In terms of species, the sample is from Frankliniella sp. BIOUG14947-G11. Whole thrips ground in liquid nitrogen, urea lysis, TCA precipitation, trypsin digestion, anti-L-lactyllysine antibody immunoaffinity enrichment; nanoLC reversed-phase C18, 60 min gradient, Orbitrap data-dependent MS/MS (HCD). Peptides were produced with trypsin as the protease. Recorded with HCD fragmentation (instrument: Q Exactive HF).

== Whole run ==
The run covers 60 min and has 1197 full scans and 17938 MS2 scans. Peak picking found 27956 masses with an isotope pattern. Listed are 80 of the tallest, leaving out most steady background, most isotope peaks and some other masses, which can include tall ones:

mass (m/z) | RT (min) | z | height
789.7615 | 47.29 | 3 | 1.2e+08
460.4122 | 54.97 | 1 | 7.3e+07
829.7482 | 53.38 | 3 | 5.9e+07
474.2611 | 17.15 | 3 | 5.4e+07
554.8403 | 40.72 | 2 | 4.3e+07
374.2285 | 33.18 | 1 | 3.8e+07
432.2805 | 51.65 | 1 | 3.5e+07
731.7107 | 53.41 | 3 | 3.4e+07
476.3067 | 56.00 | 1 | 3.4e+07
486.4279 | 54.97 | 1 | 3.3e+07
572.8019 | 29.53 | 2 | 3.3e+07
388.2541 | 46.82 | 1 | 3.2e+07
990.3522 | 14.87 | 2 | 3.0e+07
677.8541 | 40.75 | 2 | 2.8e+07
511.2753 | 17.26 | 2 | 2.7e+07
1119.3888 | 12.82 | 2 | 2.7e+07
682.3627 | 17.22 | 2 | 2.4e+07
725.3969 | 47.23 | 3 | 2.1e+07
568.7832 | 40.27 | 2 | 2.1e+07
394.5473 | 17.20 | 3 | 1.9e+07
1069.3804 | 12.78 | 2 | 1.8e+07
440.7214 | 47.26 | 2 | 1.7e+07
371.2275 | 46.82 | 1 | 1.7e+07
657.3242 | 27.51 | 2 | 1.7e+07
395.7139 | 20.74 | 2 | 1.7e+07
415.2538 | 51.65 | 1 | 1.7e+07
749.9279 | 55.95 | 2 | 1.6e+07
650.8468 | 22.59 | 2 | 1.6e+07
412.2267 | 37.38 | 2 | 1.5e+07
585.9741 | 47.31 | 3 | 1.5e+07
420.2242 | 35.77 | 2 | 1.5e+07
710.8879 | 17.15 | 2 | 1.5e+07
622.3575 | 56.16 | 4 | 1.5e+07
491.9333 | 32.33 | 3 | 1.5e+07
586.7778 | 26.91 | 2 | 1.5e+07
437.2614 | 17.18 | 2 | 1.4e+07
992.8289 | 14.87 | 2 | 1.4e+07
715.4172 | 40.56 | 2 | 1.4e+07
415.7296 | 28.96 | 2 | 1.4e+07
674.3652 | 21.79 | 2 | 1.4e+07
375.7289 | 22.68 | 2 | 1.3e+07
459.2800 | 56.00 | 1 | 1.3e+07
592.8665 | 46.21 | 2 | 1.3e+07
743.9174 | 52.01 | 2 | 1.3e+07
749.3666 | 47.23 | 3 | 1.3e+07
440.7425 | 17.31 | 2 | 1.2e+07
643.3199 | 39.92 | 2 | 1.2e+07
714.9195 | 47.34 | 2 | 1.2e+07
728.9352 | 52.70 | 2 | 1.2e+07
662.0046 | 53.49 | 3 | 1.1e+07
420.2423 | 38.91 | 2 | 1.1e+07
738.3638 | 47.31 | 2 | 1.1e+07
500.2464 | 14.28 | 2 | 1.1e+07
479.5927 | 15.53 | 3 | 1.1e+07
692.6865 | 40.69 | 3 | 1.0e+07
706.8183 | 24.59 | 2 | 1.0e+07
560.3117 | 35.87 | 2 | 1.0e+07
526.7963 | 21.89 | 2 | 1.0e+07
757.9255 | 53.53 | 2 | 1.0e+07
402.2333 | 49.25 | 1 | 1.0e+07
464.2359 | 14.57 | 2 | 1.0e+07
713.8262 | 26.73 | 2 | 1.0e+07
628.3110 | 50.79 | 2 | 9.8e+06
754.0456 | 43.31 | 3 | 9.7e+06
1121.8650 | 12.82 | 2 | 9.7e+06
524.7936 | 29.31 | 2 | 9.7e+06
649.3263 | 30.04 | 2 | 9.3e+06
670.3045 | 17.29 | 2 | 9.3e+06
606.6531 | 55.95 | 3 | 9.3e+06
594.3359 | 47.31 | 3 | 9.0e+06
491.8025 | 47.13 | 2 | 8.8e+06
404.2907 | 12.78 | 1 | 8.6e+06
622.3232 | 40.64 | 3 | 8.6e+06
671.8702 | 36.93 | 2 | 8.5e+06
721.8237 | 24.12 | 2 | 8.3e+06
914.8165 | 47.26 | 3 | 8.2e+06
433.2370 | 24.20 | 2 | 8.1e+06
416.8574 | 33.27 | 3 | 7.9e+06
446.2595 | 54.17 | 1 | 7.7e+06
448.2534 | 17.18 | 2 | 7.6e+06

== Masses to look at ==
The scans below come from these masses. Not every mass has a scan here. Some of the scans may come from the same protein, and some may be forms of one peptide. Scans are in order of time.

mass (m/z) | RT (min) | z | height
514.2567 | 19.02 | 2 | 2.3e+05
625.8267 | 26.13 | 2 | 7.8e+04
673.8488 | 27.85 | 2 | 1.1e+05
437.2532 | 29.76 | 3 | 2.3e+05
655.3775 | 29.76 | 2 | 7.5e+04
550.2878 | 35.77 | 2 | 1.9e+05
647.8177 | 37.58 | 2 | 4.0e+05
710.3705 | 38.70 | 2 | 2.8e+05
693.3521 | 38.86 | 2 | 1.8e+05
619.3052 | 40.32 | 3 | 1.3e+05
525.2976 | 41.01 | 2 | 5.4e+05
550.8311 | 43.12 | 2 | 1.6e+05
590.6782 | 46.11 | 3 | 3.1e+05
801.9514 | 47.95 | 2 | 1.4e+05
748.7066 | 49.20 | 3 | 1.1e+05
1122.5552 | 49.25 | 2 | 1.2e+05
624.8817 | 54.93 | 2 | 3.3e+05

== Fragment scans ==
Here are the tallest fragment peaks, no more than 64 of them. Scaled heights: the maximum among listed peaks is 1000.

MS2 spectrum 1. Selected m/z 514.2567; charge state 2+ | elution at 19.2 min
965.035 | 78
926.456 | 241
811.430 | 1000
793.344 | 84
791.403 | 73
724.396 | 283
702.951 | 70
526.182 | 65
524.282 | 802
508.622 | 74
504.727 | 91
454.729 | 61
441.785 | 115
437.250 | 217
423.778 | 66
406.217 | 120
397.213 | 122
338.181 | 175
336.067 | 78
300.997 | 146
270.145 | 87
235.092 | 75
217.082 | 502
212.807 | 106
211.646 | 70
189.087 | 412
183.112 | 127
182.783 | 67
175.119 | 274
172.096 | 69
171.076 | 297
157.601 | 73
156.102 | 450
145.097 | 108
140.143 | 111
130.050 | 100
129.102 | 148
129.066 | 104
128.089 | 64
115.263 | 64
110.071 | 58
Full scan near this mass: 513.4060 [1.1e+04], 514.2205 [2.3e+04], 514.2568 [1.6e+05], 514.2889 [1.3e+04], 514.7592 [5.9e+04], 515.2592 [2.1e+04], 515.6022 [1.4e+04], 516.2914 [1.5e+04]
Ranked matches:
#1 TDSK[+72.0211]SVYR [strong]
Source protein: Alpha-crystallin B chain isoform X2 (LOC113212998, A0A6J1T270, Frankliniella occidentalis)
Annotation: y6 (811.430); y4 (524.282); b2 (217.082); a2 (189.087); y5 (724.396); y1 (175.119); y7 (926.456); y3 (437.250); y2 (338.181); y6-H2O++ (397.213); y6++ (406.217); y7-H2O++ (454.729)

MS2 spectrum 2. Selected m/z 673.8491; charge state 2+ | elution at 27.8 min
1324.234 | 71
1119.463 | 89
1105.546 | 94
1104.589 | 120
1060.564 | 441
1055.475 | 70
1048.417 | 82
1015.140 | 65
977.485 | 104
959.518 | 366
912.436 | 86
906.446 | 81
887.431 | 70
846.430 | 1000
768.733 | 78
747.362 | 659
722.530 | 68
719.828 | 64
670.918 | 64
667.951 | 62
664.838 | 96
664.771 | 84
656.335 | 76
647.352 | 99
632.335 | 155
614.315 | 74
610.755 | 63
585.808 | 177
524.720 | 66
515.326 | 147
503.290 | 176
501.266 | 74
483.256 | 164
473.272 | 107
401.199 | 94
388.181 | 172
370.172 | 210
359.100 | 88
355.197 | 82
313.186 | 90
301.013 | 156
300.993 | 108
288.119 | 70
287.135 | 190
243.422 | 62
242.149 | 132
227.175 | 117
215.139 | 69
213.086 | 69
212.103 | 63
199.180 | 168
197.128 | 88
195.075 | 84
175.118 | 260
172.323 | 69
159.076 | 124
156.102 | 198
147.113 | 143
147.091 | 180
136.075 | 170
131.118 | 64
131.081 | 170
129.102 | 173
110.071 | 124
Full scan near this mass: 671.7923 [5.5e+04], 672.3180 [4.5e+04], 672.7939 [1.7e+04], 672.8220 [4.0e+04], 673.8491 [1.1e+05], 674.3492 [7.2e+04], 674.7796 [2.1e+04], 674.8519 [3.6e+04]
Ranked matches:
#1 SAQTLVDEK[+72.0211]QR [strong]
Source protein: Uncharacterized protein LOC113208505 (LOC113208505, A0A6J1SJ78, Frankliniella occidentalis)
Annotation: y6 (846.430); y5 (747.362); y8 (1060.564); y7 (959.518); y1 (175.118); b4-H2O (370.172); b3 (287.135); y9-H2O++ (585.808); y3 (503.290); b4 (388.181); a2 (131.081); b5-H2O (483.256); y4 (632.335); b2 (159.076); a5 (473.272); precursor-H2O++ (664.838); internal-TL-H2O (197.128); b5 (501.266); internal-TL (215.139)

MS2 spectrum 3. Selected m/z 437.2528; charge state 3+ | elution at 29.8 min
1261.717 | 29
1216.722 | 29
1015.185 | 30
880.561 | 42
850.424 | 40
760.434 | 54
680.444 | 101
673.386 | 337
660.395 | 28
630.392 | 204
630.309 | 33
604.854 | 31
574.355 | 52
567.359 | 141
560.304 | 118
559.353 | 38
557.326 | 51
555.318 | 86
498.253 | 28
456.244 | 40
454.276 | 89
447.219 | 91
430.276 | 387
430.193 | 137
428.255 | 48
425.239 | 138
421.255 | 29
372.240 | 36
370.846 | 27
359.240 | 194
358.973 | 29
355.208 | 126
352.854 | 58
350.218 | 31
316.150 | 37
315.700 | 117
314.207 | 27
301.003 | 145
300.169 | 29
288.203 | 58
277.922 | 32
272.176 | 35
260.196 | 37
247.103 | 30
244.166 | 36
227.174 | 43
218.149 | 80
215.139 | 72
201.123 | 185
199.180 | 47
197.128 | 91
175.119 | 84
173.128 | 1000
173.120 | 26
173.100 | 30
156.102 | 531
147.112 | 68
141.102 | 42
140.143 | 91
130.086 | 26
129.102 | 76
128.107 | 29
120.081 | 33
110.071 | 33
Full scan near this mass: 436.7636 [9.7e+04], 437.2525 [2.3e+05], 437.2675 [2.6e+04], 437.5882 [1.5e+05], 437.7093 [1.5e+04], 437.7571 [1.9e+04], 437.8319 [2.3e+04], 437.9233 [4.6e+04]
Ranked matches:
#1 TVDNK[+72.0211]LLVHAK [strong]
Source protein: Alpha-crystallin B chain isoform X2 (LOC113212998, A0A6J1T270, Frankliniella occidentalis)
Annotation: a2 (173.128); b2 (201.123); y5 (567.359); b4 (430.193); y3 (355.208); y6 (680.444); y4 (454.276); y9++ (555.318); y2 (218.149); y1-H2O (129.102); y1 (147.112); y7 (880.561); b3 (316.150); immonium H (110.071); b5 (630.309); y10++ (604.854); internal-LVH (350.218); internal-LVHA (421.255); y1-NH3 (130.086)

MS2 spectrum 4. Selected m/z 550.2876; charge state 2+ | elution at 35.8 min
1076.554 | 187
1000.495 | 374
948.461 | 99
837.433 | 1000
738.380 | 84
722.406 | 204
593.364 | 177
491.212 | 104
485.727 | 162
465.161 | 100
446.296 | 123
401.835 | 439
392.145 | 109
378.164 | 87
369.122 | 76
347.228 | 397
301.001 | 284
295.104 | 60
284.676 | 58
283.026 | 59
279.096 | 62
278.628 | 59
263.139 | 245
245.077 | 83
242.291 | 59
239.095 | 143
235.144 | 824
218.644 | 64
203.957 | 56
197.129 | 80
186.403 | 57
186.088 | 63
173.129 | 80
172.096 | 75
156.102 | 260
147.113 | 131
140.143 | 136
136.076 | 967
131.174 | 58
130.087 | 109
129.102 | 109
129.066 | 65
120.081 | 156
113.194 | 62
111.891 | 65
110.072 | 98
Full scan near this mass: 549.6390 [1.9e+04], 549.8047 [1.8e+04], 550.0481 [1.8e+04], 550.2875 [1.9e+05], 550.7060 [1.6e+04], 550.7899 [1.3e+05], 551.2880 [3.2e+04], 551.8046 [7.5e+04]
Ranked matches:
#1 VYDEFVK[+72.0211]K [strong]
Source protein: Aldehyde dehydrogenase 1A1 (LOC113206847, A0A6J1SCW7, Frankliniella occidentalis)
Annotation: y6 (837.433); immonium Y (136.076); a2 (235.144); y2 (347.228); y7 (1000.495); b2 (263.139); y5 (722.406); y4 (593.364); immonium F (120.081); y1 (147.113); y3 (446.296); y1-NH3 (130.087); internal-DEF (392.145); y1-H2O (129.102); internal-DEFV (491.212); b3 (378.164); internal-DE (245.077); internal-YD (279.096)

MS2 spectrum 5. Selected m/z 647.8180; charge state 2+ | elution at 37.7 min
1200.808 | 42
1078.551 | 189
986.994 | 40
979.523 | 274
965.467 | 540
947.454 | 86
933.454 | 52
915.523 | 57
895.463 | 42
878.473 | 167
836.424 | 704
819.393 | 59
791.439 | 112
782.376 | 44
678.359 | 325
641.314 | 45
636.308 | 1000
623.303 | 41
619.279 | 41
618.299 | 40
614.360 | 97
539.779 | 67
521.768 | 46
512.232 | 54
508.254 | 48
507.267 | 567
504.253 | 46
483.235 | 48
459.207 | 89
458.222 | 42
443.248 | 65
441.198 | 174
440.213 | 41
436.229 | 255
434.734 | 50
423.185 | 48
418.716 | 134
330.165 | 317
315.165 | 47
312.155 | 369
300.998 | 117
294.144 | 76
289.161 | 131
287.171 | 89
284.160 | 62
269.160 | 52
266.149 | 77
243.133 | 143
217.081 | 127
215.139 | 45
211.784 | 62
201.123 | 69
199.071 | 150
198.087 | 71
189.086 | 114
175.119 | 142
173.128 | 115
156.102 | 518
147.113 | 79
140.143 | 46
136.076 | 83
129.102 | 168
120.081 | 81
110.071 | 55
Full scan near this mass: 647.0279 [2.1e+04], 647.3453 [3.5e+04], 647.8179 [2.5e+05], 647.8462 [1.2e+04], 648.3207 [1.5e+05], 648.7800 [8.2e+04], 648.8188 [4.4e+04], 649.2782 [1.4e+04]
Ranked matches:
#1 ESLEK[+72.0211]EAFNR [strong]
Source protein: 4-hydroxybutyrate coenzyme A transferase (LOC113202499, A0A6J1S001, Frankliniella occidentalis)
Annotation: y5 (636.308); y6 (836.424); y4 (507.267); y7 (965.467); b3-H2O (312.155); b3 (330.165); y3 (436.229); y8 (1078.551); b4-H2O (441.198); b2-H2O (199.071); internal-LE (243.133); y1 (175.119); y6++ (418.716); y2 (289.161); b2 (217.081); internal-SL-CO (173.128); a2 (189.086); b4 (459.207); y7-H2O (947.454); immonium F (120.081); internal-SL (201.123); y8++ (539.779); internal-LEK[+72.0211] (443.248); y6-NH3 (819.393); y7++ (483.235); b5-H2O (641.314); internal-LE-CO (215.139); y5-NH3 (619.279); y5-H2O (618.299)

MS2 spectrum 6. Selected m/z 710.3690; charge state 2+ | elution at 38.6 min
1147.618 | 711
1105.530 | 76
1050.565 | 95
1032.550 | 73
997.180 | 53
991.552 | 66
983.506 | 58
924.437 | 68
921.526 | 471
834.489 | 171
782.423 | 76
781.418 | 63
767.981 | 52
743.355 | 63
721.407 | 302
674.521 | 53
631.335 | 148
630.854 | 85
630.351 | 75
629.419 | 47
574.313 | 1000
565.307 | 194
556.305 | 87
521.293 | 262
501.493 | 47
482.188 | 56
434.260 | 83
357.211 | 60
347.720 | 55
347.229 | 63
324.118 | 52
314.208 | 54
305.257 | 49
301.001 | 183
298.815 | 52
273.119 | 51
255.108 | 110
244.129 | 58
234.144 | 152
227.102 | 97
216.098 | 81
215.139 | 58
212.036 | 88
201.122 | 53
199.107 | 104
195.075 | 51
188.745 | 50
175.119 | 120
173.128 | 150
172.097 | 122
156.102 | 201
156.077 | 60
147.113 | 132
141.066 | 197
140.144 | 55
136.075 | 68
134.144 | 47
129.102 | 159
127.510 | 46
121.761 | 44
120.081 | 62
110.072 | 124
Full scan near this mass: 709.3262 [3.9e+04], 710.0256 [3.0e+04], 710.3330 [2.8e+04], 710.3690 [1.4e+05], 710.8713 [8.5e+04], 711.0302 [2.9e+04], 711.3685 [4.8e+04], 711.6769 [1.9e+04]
Ranked matches:
#1 GTNPESIK[+72.0211]SSLSK [strong]
Source protein: Alpha-crystallin B chain isoform X2 (LOC113212998, A0A6J1T270, Frankliniella occidentalis)
Annotation: y10++ (574.313); y10 (1147.618); y8 (921.526); y6 (721.407); y5 (521.293); b2-H2O (141.066); y10-H2O++ (565.307); y7 (834.489); y1-H2O (129.102); y2 (234.144); internal-SI-CO (173.128); y11++ (631.335); y1 (147.113); b3-H2O (255.108); internal-PE-CO (199.107); internal-PE (227.102); y9 (1050.565); y4 (434.260); internal-TN (216.098); y9-H2O (1032.550); y3 (347.229); b5-NH3 (482.188); internal-IK[+72.0211] (314.208); internal-SI (201.122); b3 (273.119)

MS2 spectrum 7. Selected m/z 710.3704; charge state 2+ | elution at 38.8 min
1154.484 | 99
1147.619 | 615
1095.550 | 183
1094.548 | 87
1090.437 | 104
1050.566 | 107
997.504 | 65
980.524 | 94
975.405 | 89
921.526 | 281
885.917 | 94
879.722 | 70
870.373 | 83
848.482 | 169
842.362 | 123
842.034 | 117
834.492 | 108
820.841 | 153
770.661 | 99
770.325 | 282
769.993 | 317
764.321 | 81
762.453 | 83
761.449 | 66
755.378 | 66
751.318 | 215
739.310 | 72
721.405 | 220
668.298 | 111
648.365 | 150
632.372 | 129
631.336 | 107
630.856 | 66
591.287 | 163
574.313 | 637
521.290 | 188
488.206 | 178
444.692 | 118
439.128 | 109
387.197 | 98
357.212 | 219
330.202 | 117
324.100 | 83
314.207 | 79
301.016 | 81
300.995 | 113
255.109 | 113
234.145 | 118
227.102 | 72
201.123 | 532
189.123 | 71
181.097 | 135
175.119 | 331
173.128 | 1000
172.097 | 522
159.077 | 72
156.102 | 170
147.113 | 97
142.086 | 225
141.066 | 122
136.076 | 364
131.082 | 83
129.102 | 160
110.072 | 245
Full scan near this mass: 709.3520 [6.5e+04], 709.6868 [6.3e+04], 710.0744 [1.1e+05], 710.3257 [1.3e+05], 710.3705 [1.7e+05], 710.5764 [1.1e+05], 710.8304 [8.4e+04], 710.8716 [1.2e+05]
The same precursor as scan 6 and at about the same time. Shared peaks include scan 6's y5, y6, y7, y8, y9, y10, y10++ and y11++.
Ranked matches:
#1 GTNPESIK[+72.0211]SSLSK [strong]
Source protein: Alpha-crystallin B chain isoform X2 (LOC113212998, A0A6J1T270, Frankliniella occidentalis)
Annotation: y10++ (574.313); y10 (1147.619); y8 (921.526); y6 (721.405); y5 (521.290); y1-H2O (129.102); b2-H2O (141.066); y2 (234.145); y3-NH3 (330.202); b3-H2O (255.109); y7 (834.492); y11++ (631.336); y9 (1050.566); y1 (147.113); a2 (131.082); b2 (159.077)

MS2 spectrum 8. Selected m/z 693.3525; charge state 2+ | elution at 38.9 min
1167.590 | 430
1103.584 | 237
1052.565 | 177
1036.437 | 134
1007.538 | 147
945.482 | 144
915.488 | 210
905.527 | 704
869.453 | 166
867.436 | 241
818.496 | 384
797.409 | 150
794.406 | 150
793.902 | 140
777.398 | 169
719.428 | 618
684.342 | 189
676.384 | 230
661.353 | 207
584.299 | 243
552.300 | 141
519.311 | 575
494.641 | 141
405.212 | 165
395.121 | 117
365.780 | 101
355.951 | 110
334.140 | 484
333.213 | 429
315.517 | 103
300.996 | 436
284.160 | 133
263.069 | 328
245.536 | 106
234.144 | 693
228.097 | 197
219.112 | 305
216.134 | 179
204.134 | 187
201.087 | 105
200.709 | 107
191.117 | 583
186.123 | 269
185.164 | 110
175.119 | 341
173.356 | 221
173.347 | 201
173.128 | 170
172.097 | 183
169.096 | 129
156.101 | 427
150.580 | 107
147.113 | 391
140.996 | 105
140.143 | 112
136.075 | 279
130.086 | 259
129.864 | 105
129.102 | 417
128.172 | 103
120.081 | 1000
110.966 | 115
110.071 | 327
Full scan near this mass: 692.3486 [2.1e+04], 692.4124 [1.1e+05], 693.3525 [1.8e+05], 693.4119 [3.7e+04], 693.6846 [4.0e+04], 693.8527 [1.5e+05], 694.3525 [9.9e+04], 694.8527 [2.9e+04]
Ranked matches:
#1 FADM[+15.9949]SVK[+72.0211]SVVSK [strong]
Source protein: Cytochrome P450 6k1 (LOC113217700, A0A6J1TJ08, Frankliniella occidentalis)
Annotation: immonium F (120.081); y8 (905.527); y2 (234.144); y6 (719.428); a2 (191.117); y5 (519.311); b3 (334.140); y10 (1167.590); y3 (333.213); y1-H2O (129.102); y1 (147.113); y7 (818.496); internal-DM[+15.9949] (263.069); b2 (219.112); y1-NH3 (130.086); y10++ (584.299); precursor-CH4SO++ (661.353); precursor-H2O++ (684.342); y2-H2O (216.134); y9 (1052.565); y10-CH4SO++ (552.300)

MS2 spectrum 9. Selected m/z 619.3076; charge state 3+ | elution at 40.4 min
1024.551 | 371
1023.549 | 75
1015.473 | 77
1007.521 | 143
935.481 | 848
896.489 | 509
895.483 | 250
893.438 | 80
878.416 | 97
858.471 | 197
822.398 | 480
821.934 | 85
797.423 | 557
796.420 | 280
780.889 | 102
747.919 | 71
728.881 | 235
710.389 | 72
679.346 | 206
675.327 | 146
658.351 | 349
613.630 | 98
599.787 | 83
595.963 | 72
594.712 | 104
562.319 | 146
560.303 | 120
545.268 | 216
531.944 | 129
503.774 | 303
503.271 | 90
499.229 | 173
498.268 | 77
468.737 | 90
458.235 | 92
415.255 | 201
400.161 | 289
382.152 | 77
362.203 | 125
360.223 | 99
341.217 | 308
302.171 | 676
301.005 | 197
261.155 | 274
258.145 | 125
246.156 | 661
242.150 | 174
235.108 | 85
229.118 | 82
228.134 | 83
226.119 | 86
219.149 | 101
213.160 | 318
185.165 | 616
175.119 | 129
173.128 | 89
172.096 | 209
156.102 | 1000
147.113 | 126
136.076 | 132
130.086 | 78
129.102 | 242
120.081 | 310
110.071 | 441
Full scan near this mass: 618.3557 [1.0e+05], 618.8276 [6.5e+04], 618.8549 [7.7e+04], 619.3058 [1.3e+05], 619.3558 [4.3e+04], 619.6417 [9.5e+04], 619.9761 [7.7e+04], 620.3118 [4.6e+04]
Ranked matches:
#1 DFHVFTNHK[+72.0211]LSPDAR [strong]
Source protein: Cytochrome P450 6k1 (LOC113217700, A0A6J1TJ08, Frankliniella occidentalis)
Annotation: y2 (246.156); immonium H (110.071); y6 (658.351); immonium F (120.081); b3 (400.161); y12++ (728.881); y5 (545.268); y11++ (679.346); y7 (858.471); b4 (499.229); y1 (175.119); y13+++ (531.944); precursor-NH3+++ (613.630); y4 (458.235); a2 (235.108); b9++ (599.787); b3-H2O (382.152); y8++ (498.268)

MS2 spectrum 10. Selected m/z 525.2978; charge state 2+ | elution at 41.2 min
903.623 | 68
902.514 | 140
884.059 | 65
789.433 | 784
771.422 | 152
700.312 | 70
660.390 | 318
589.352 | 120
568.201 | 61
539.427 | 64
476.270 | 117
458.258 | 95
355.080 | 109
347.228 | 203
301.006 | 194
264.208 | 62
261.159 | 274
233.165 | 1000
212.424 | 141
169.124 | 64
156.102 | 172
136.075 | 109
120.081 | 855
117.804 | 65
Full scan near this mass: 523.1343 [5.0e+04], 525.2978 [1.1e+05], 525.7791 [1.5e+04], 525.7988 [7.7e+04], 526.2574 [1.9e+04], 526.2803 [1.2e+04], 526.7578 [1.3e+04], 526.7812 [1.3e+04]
Ranked matches:
#1 FLEAIEK[+72.0211]K [moderate]
#2 FLEAIEKK[+72.0211] [very weak]
Same sequence; the site is what is uncertain.
Source protein: Cytochrome P450 6k1 (LOC113217700, A0A6J1TJ08, Frankliniella occidentalis)
Annotation under the best match: a2 (233.165); immonium F (120.081); y6 (789.433); y5 (660.390); b2 (261.159); y2 (347.228); y6-H2O (771.422); y7 (902.514); y4 (589.352); y3 (476.270); y3-H2O (458.258)

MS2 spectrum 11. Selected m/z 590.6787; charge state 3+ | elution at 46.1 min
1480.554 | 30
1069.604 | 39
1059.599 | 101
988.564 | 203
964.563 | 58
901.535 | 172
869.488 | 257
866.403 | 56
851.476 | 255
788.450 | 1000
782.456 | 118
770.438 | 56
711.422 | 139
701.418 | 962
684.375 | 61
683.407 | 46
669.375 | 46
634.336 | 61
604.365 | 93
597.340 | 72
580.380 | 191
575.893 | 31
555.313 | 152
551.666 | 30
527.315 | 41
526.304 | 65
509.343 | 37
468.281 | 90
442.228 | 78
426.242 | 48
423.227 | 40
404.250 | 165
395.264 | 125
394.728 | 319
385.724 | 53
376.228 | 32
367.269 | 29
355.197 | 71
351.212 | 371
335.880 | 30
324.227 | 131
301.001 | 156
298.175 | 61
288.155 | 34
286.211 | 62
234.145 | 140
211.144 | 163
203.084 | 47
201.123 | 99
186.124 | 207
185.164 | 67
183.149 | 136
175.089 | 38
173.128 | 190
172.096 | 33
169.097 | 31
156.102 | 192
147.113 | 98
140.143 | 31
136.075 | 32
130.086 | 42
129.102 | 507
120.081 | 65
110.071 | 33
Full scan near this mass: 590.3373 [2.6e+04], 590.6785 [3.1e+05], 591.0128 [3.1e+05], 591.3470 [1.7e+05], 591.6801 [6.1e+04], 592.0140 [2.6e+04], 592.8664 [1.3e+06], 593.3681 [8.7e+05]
Ranked matches:
#1 GKPIIAMASISPK[+72.0211]GISK [strong]
Source protein: 4-hydroxybutyrate coenzyme A transferase (LOC113202499, A0A6J1S001, Frankliniella occidentalis)
Annotation: y7 (788.450); y6 (701.418); y1-H2O (129.102); y6++ (351.212); y7++ (394.728); b9 (869.488); b9-H2O (851.476); b2 (186.124); y9 (988.564); b6 (580.380); internal-SI-CO (173.128); y8 (901.535); y4 (404.250); internal-PI (211.144); internal-PK[+72.0211]GIS (555.313); y2 (234.145); b7 (711.422); internal-PI-CO (183.149); internal-PII (324.227); internal-PIIA (395.264); b8 (782.456); y10 (1059.599); internal-SI (201.123); y1 (147.113); y5 (604.365); internal-PK[+72.0211]GI (468.281); internal-SPK[+72.0211]G (442.228); internal-PIIAMA (597.340); internal-PK[+72.0211]G (355.197); b11-H2O++ (526.304); internal-PK[+72.0211] (298.175); b10-H2O (964.563); y7-H2O (770.438); y7-H2O++ (385.724); b9-H2O++ (426.242); internal-AM (203.084); y6-H2O (683.407); y1-NH3 (130.086); b11 (1069.604); internal-AM-CO (175.089); b5 (509.343); internal-SIS (288.155); b2-NH3 (169.097)

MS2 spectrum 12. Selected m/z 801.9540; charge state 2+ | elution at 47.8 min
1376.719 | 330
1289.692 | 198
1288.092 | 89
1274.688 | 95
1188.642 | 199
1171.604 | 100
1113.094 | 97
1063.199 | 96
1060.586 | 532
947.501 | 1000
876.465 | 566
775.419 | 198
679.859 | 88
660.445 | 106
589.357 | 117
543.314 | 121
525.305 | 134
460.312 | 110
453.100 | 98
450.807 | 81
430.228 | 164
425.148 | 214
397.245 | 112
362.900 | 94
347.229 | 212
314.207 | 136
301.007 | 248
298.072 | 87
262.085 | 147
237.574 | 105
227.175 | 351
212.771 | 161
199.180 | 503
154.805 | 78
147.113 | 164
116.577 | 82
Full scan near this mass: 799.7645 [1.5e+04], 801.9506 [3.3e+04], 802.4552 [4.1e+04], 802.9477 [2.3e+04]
Ranked matches:
#1 LLSTQLATADELK[+72.0211]K [strong]
Source protein: Pyruvate dehydrogenase E1 component subunit alpha (LOC113210287, A0A6J1SZS7, Frankliniella occidentalis)
Annotation: y8 (947.501); y7 (876.465); y9 (1060.586); a2 (199.180); b2 (227.175); y12 (1376.719); y2 (347.229); y10 (1188.642); y6 (775.419); y11 (1289.692); y7-NH3++ (430.228); y1 (147.113); b3 (314.207); b5-H2O (525.305); b5 (543.314); y4 (589.357); b4-H2O (397.245); y3 (460.312); y12-H2O++ (679.859)

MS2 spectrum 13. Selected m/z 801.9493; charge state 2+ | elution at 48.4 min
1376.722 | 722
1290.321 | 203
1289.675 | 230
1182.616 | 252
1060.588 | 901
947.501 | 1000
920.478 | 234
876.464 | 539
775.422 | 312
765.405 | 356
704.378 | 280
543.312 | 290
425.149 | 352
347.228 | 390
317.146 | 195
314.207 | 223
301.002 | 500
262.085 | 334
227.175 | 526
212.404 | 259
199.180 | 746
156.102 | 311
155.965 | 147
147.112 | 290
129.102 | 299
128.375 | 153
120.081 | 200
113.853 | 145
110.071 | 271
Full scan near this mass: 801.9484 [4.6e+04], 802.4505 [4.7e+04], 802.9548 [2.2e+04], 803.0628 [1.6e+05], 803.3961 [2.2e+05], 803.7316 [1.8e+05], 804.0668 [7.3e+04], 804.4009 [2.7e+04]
The same precursor as scan 12. Shared peaks include that scan's b5, y1, y2, y6, y7, y8, y9 and y12.
Ranked matches:
#1 LLSTQLATADELK[+72.0211]K [strong]
Source protein: Pyruvate dehydrogenase E1 component subunit alpha (LOC113210287, A0A6J1SZS7, Frankliniella occidentalis)
Annotation: y8 (947.501); y9 (1060.588); a2 (199.180); y12 (1376.722); y7 (876.464); b2 (227.175); y2 (347.228); y6 (775.422); y1-H2O (129.102); b5 (543.312); y1 (147.112); y5 (704.378); b3 (314.207); internal-STQ (317.146)

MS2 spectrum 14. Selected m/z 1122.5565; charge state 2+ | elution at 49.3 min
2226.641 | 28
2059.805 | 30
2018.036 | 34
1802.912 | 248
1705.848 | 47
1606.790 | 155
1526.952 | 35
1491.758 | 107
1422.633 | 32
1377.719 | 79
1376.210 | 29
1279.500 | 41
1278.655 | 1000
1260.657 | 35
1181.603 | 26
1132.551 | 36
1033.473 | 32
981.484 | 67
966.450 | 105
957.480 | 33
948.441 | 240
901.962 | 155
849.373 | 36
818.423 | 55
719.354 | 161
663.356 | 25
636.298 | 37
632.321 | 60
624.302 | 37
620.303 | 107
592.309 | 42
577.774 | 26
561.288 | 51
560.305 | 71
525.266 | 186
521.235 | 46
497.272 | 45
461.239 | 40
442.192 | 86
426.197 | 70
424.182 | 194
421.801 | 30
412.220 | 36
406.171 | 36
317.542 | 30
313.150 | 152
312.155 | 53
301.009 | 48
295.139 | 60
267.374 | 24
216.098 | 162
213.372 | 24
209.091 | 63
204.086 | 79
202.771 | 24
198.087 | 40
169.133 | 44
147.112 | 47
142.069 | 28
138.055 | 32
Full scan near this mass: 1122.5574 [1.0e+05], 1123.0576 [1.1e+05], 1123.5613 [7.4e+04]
Ranked matches:
#1 EPSQPVDNVPK[+72.0211]YVSAEDAVK [strong]
Source protein: 4-hydroxybutyrate coenzyme A transferase (LOC113202499, A0A6J1S001, Frankliniella occidentalis)
Annotation: y11 (1278.655); y16 (1802.912); b9-H2O (948.441); b4-H2O (424.182); internal-PVDNV (525.266); internal-SQ (216.098); y7 (719.354); y16++ (901.962); y14 (1606.790); internal-PSQ (313.150); b6-H2O (620.303); y13 (1491.758); b9 (966.450); b4 (442.192); y12 (1377.719); internal-VPK[+72.0211]Y (560.305); internal-PVDN (426.197); y9 (981.484); b2-H2O (209.091); internal-PSQ-H2O (295.139); y6 (632.321); y8 (818.423); internal-PVD (312.155); y5 (561.288); y15 (1705.848); y1 (147.112); b5-H2O (521.235); internal-SQ-H2O (198.087); internal-PK[+72.0211]Y (461.239); internal-SQPV (412.220); b8-H2O (849.373); y17-NH3++ (957.480); y10 (1181.603)

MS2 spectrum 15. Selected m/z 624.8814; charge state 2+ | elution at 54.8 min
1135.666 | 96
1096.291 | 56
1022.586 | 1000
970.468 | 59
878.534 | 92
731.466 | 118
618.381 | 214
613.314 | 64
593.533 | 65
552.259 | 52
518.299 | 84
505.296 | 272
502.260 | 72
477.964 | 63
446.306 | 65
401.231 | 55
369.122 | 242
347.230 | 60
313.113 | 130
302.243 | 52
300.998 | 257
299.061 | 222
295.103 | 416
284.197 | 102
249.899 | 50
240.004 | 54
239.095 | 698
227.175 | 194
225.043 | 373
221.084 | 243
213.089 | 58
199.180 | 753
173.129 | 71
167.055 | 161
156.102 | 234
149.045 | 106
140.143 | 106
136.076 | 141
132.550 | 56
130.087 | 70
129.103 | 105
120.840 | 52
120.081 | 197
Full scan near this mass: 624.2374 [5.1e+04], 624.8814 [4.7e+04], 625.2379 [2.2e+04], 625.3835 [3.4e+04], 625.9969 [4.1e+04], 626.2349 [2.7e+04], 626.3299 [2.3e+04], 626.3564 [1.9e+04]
Ranked matches:
#1 IIGSFLIGTK[+72.0211]K [strong]
Source protein: 4-hydroxybutyrate coenzyme A transferase (LOC113202499, A0A6J1S001, Frankliniella occidentalis)
Annotation: y9 (1022.586); a2 (199.180); y4 (505.296); y5 (618.381); immonium F (120.081); b2 (227.175); y6 (731.466); y1-H2O (129.103); b3 (284.197); y10 (1135.666); y7 (878.534); b5 (518.299); y1-NH3 (130.087); y2 (347.230)

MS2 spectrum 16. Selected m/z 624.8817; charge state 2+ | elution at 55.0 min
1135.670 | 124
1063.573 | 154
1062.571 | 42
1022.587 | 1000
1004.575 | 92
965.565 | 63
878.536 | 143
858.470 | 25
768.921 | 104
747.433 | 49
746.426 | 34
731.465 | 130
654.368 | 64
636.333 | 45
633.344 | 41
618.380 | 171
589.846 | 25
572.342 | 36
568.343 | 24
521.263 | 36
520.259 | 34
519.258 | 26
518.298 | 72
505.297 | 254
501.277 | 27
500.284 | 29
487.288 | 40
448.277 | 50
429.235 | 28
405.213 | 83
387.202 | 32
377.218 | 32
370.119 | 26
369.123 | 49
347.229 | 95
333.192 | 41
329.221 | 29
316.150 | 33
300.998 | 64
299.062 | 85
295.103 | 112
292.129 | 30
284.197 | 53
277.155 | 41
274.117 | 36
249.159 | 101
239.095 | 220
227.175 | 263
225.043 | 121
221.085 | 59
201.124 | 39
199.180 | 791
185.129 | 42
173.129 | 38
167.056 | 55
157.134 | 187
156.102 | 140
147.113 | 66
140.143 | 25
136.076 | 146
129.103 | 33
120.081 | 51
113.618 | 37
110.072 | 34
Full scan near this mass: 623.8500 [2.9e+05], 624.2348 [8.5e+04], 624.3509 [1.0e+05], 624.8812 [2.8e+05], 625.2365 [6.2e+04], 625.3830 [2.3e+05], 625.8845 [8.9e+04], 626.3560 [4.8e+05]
Same precursor as scan 15 and at about the same time. The peaks in common include that scan's b5, y2, y4, y5, y6, y7, y9 and y10.
Ranked matches:
#1 IIGSFLIGTK[+72.0211]K [strong]
Source protein: 4-hydroxybutyrate coenzyme A transferase (LOC113202499, A0A6J1S001, Frankliniella occidentalis)
Annotation: y9 (1022.587); a2 (199.180); b2 (227.175); y4 (505.297); y5 (618.380); y7 (878.536); y6 (731.465); y10 (1135.670); y2 (347.229); y9-H2O (1004.575); internal-IGSF (405.213); b5 (518.298); y1 (147.113); y8 (965.565); b3 (284.197); immonium F (120.081); y3 (448.277); y4-H2O (487.288); internal-GSF-H2O (274.117); y1-H2O (129.103); internal-GSF (292.129); y2-H2O (329.221); b5-H2O (500.284); y10++ (568.343)

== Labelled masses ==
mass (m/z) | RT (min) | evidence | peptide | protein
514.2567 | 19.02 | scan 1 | TDSK[+72.0211]SVYR | Alpha-crystallin B chain isoform X2 (A0A6J1T270)
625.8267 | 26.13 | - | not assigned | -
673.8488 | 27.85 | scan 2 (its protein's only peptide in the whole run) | SAQTLVDEK[+72.0211]QR | Uncharacterized protein LOC113208505 (A0A6J1SJ78) (rests on one peptide)
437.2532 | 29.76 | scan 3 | TVDNK[+72.0211]LLVHAK | Alpha-crystallin B chain isoform X2 (A0A6J1T270)
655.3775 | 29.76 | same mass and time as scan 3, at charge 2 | TVDNK[+72.0211]LLVHAK | Alpha-crystallin B chain isoform X2 (A0A6J1T270)
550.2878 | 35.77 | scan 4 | VYDEFVK[+72.0211]K | Aldehyde dehydrogenase 1A1 (A0A6J1SCW7)
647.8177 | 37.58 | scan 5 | ESLEK[+72.0211]EAFNR | 4-hydroxybutyrate coenzyme A transferase (A0A6J1S001)
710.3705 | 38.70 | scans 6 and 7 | GTNPESIK[+72.0211]SSLSK | Alpha-crystallin B chain isoform X2 (A0A6J1T270)
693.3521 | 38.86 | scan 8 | FADM[+15.9949]SVK[+72.0211]SVVSK | Cytochrome P450 6k1 (A0A6J1TJ08)
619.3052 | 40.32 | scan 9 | DFHVFTNHK[+72.0211]LSPDAR | Cytochrome P450 6k1 (A0A6J1TJ08)
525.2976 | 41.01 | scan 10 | FLEAIEK[+72.0211]K (site uncertain) | Cytochrome P450 6k1 (A0A6J1TJ08)
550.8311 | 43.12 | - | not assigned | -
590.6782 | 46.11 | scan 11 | GKPIIAMASISPK[+72.0211]GISK | 4-hydroxybutyrate coenzyme A transferase (A0A6J1S001)
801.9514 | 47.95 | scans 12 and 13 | LLSTQLATADELK[+72.0211]K | Pyruvate dehydrogenase E1 component subunit alpha (A0A6J1SZS7)
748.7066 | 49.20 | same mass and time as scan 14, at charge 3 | EPSQPVDNVPK[+72.0211]YVSAEDAVK | 4-hydroxybutyrate coenzyme A transferase (A0A6J1S001)
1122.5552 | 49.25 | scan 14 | EPSQPVDNVPK[+72.0211]YVSAEDAVK | 4-hydroxybutyrate coenzyme A transferase (A0A6J1S001)
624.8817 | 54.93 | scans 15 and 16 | IIGSFLIGTK[+72.0211]K | 4-hydroxybutyrate coenzyme A transferase (A0A6J1S001)

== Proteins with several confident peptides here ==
- Scans 1, 3, 6 and 7: 3 peptides of Alpha-crystallin B chain isoform X2 (LOC113212998, A0A6J1T270, Frankliniella occidentalis). These scans cover residues 173-183, 188-195 and 206-218 of its 244 residues.
- Scans 5, 11, 14, 15 and 16: 4 peptides of 4-hydroxybutyrate coenzyme A transferase (LOC113202499, A0A6J1S001, Frankliniella occidentalis). These scans cover residues 45-64, 313-323, 400-416 and 468-477 of its 484 residues.
- Scans 8, 9 and 10: 3 peptides of Cytochrome P450 6k1 (LOC113217700, A0A6J1TJ08, Frankliniella occidentalis). These scans cover residues 99-113, 160-167 and 448-459 of its 502 residues.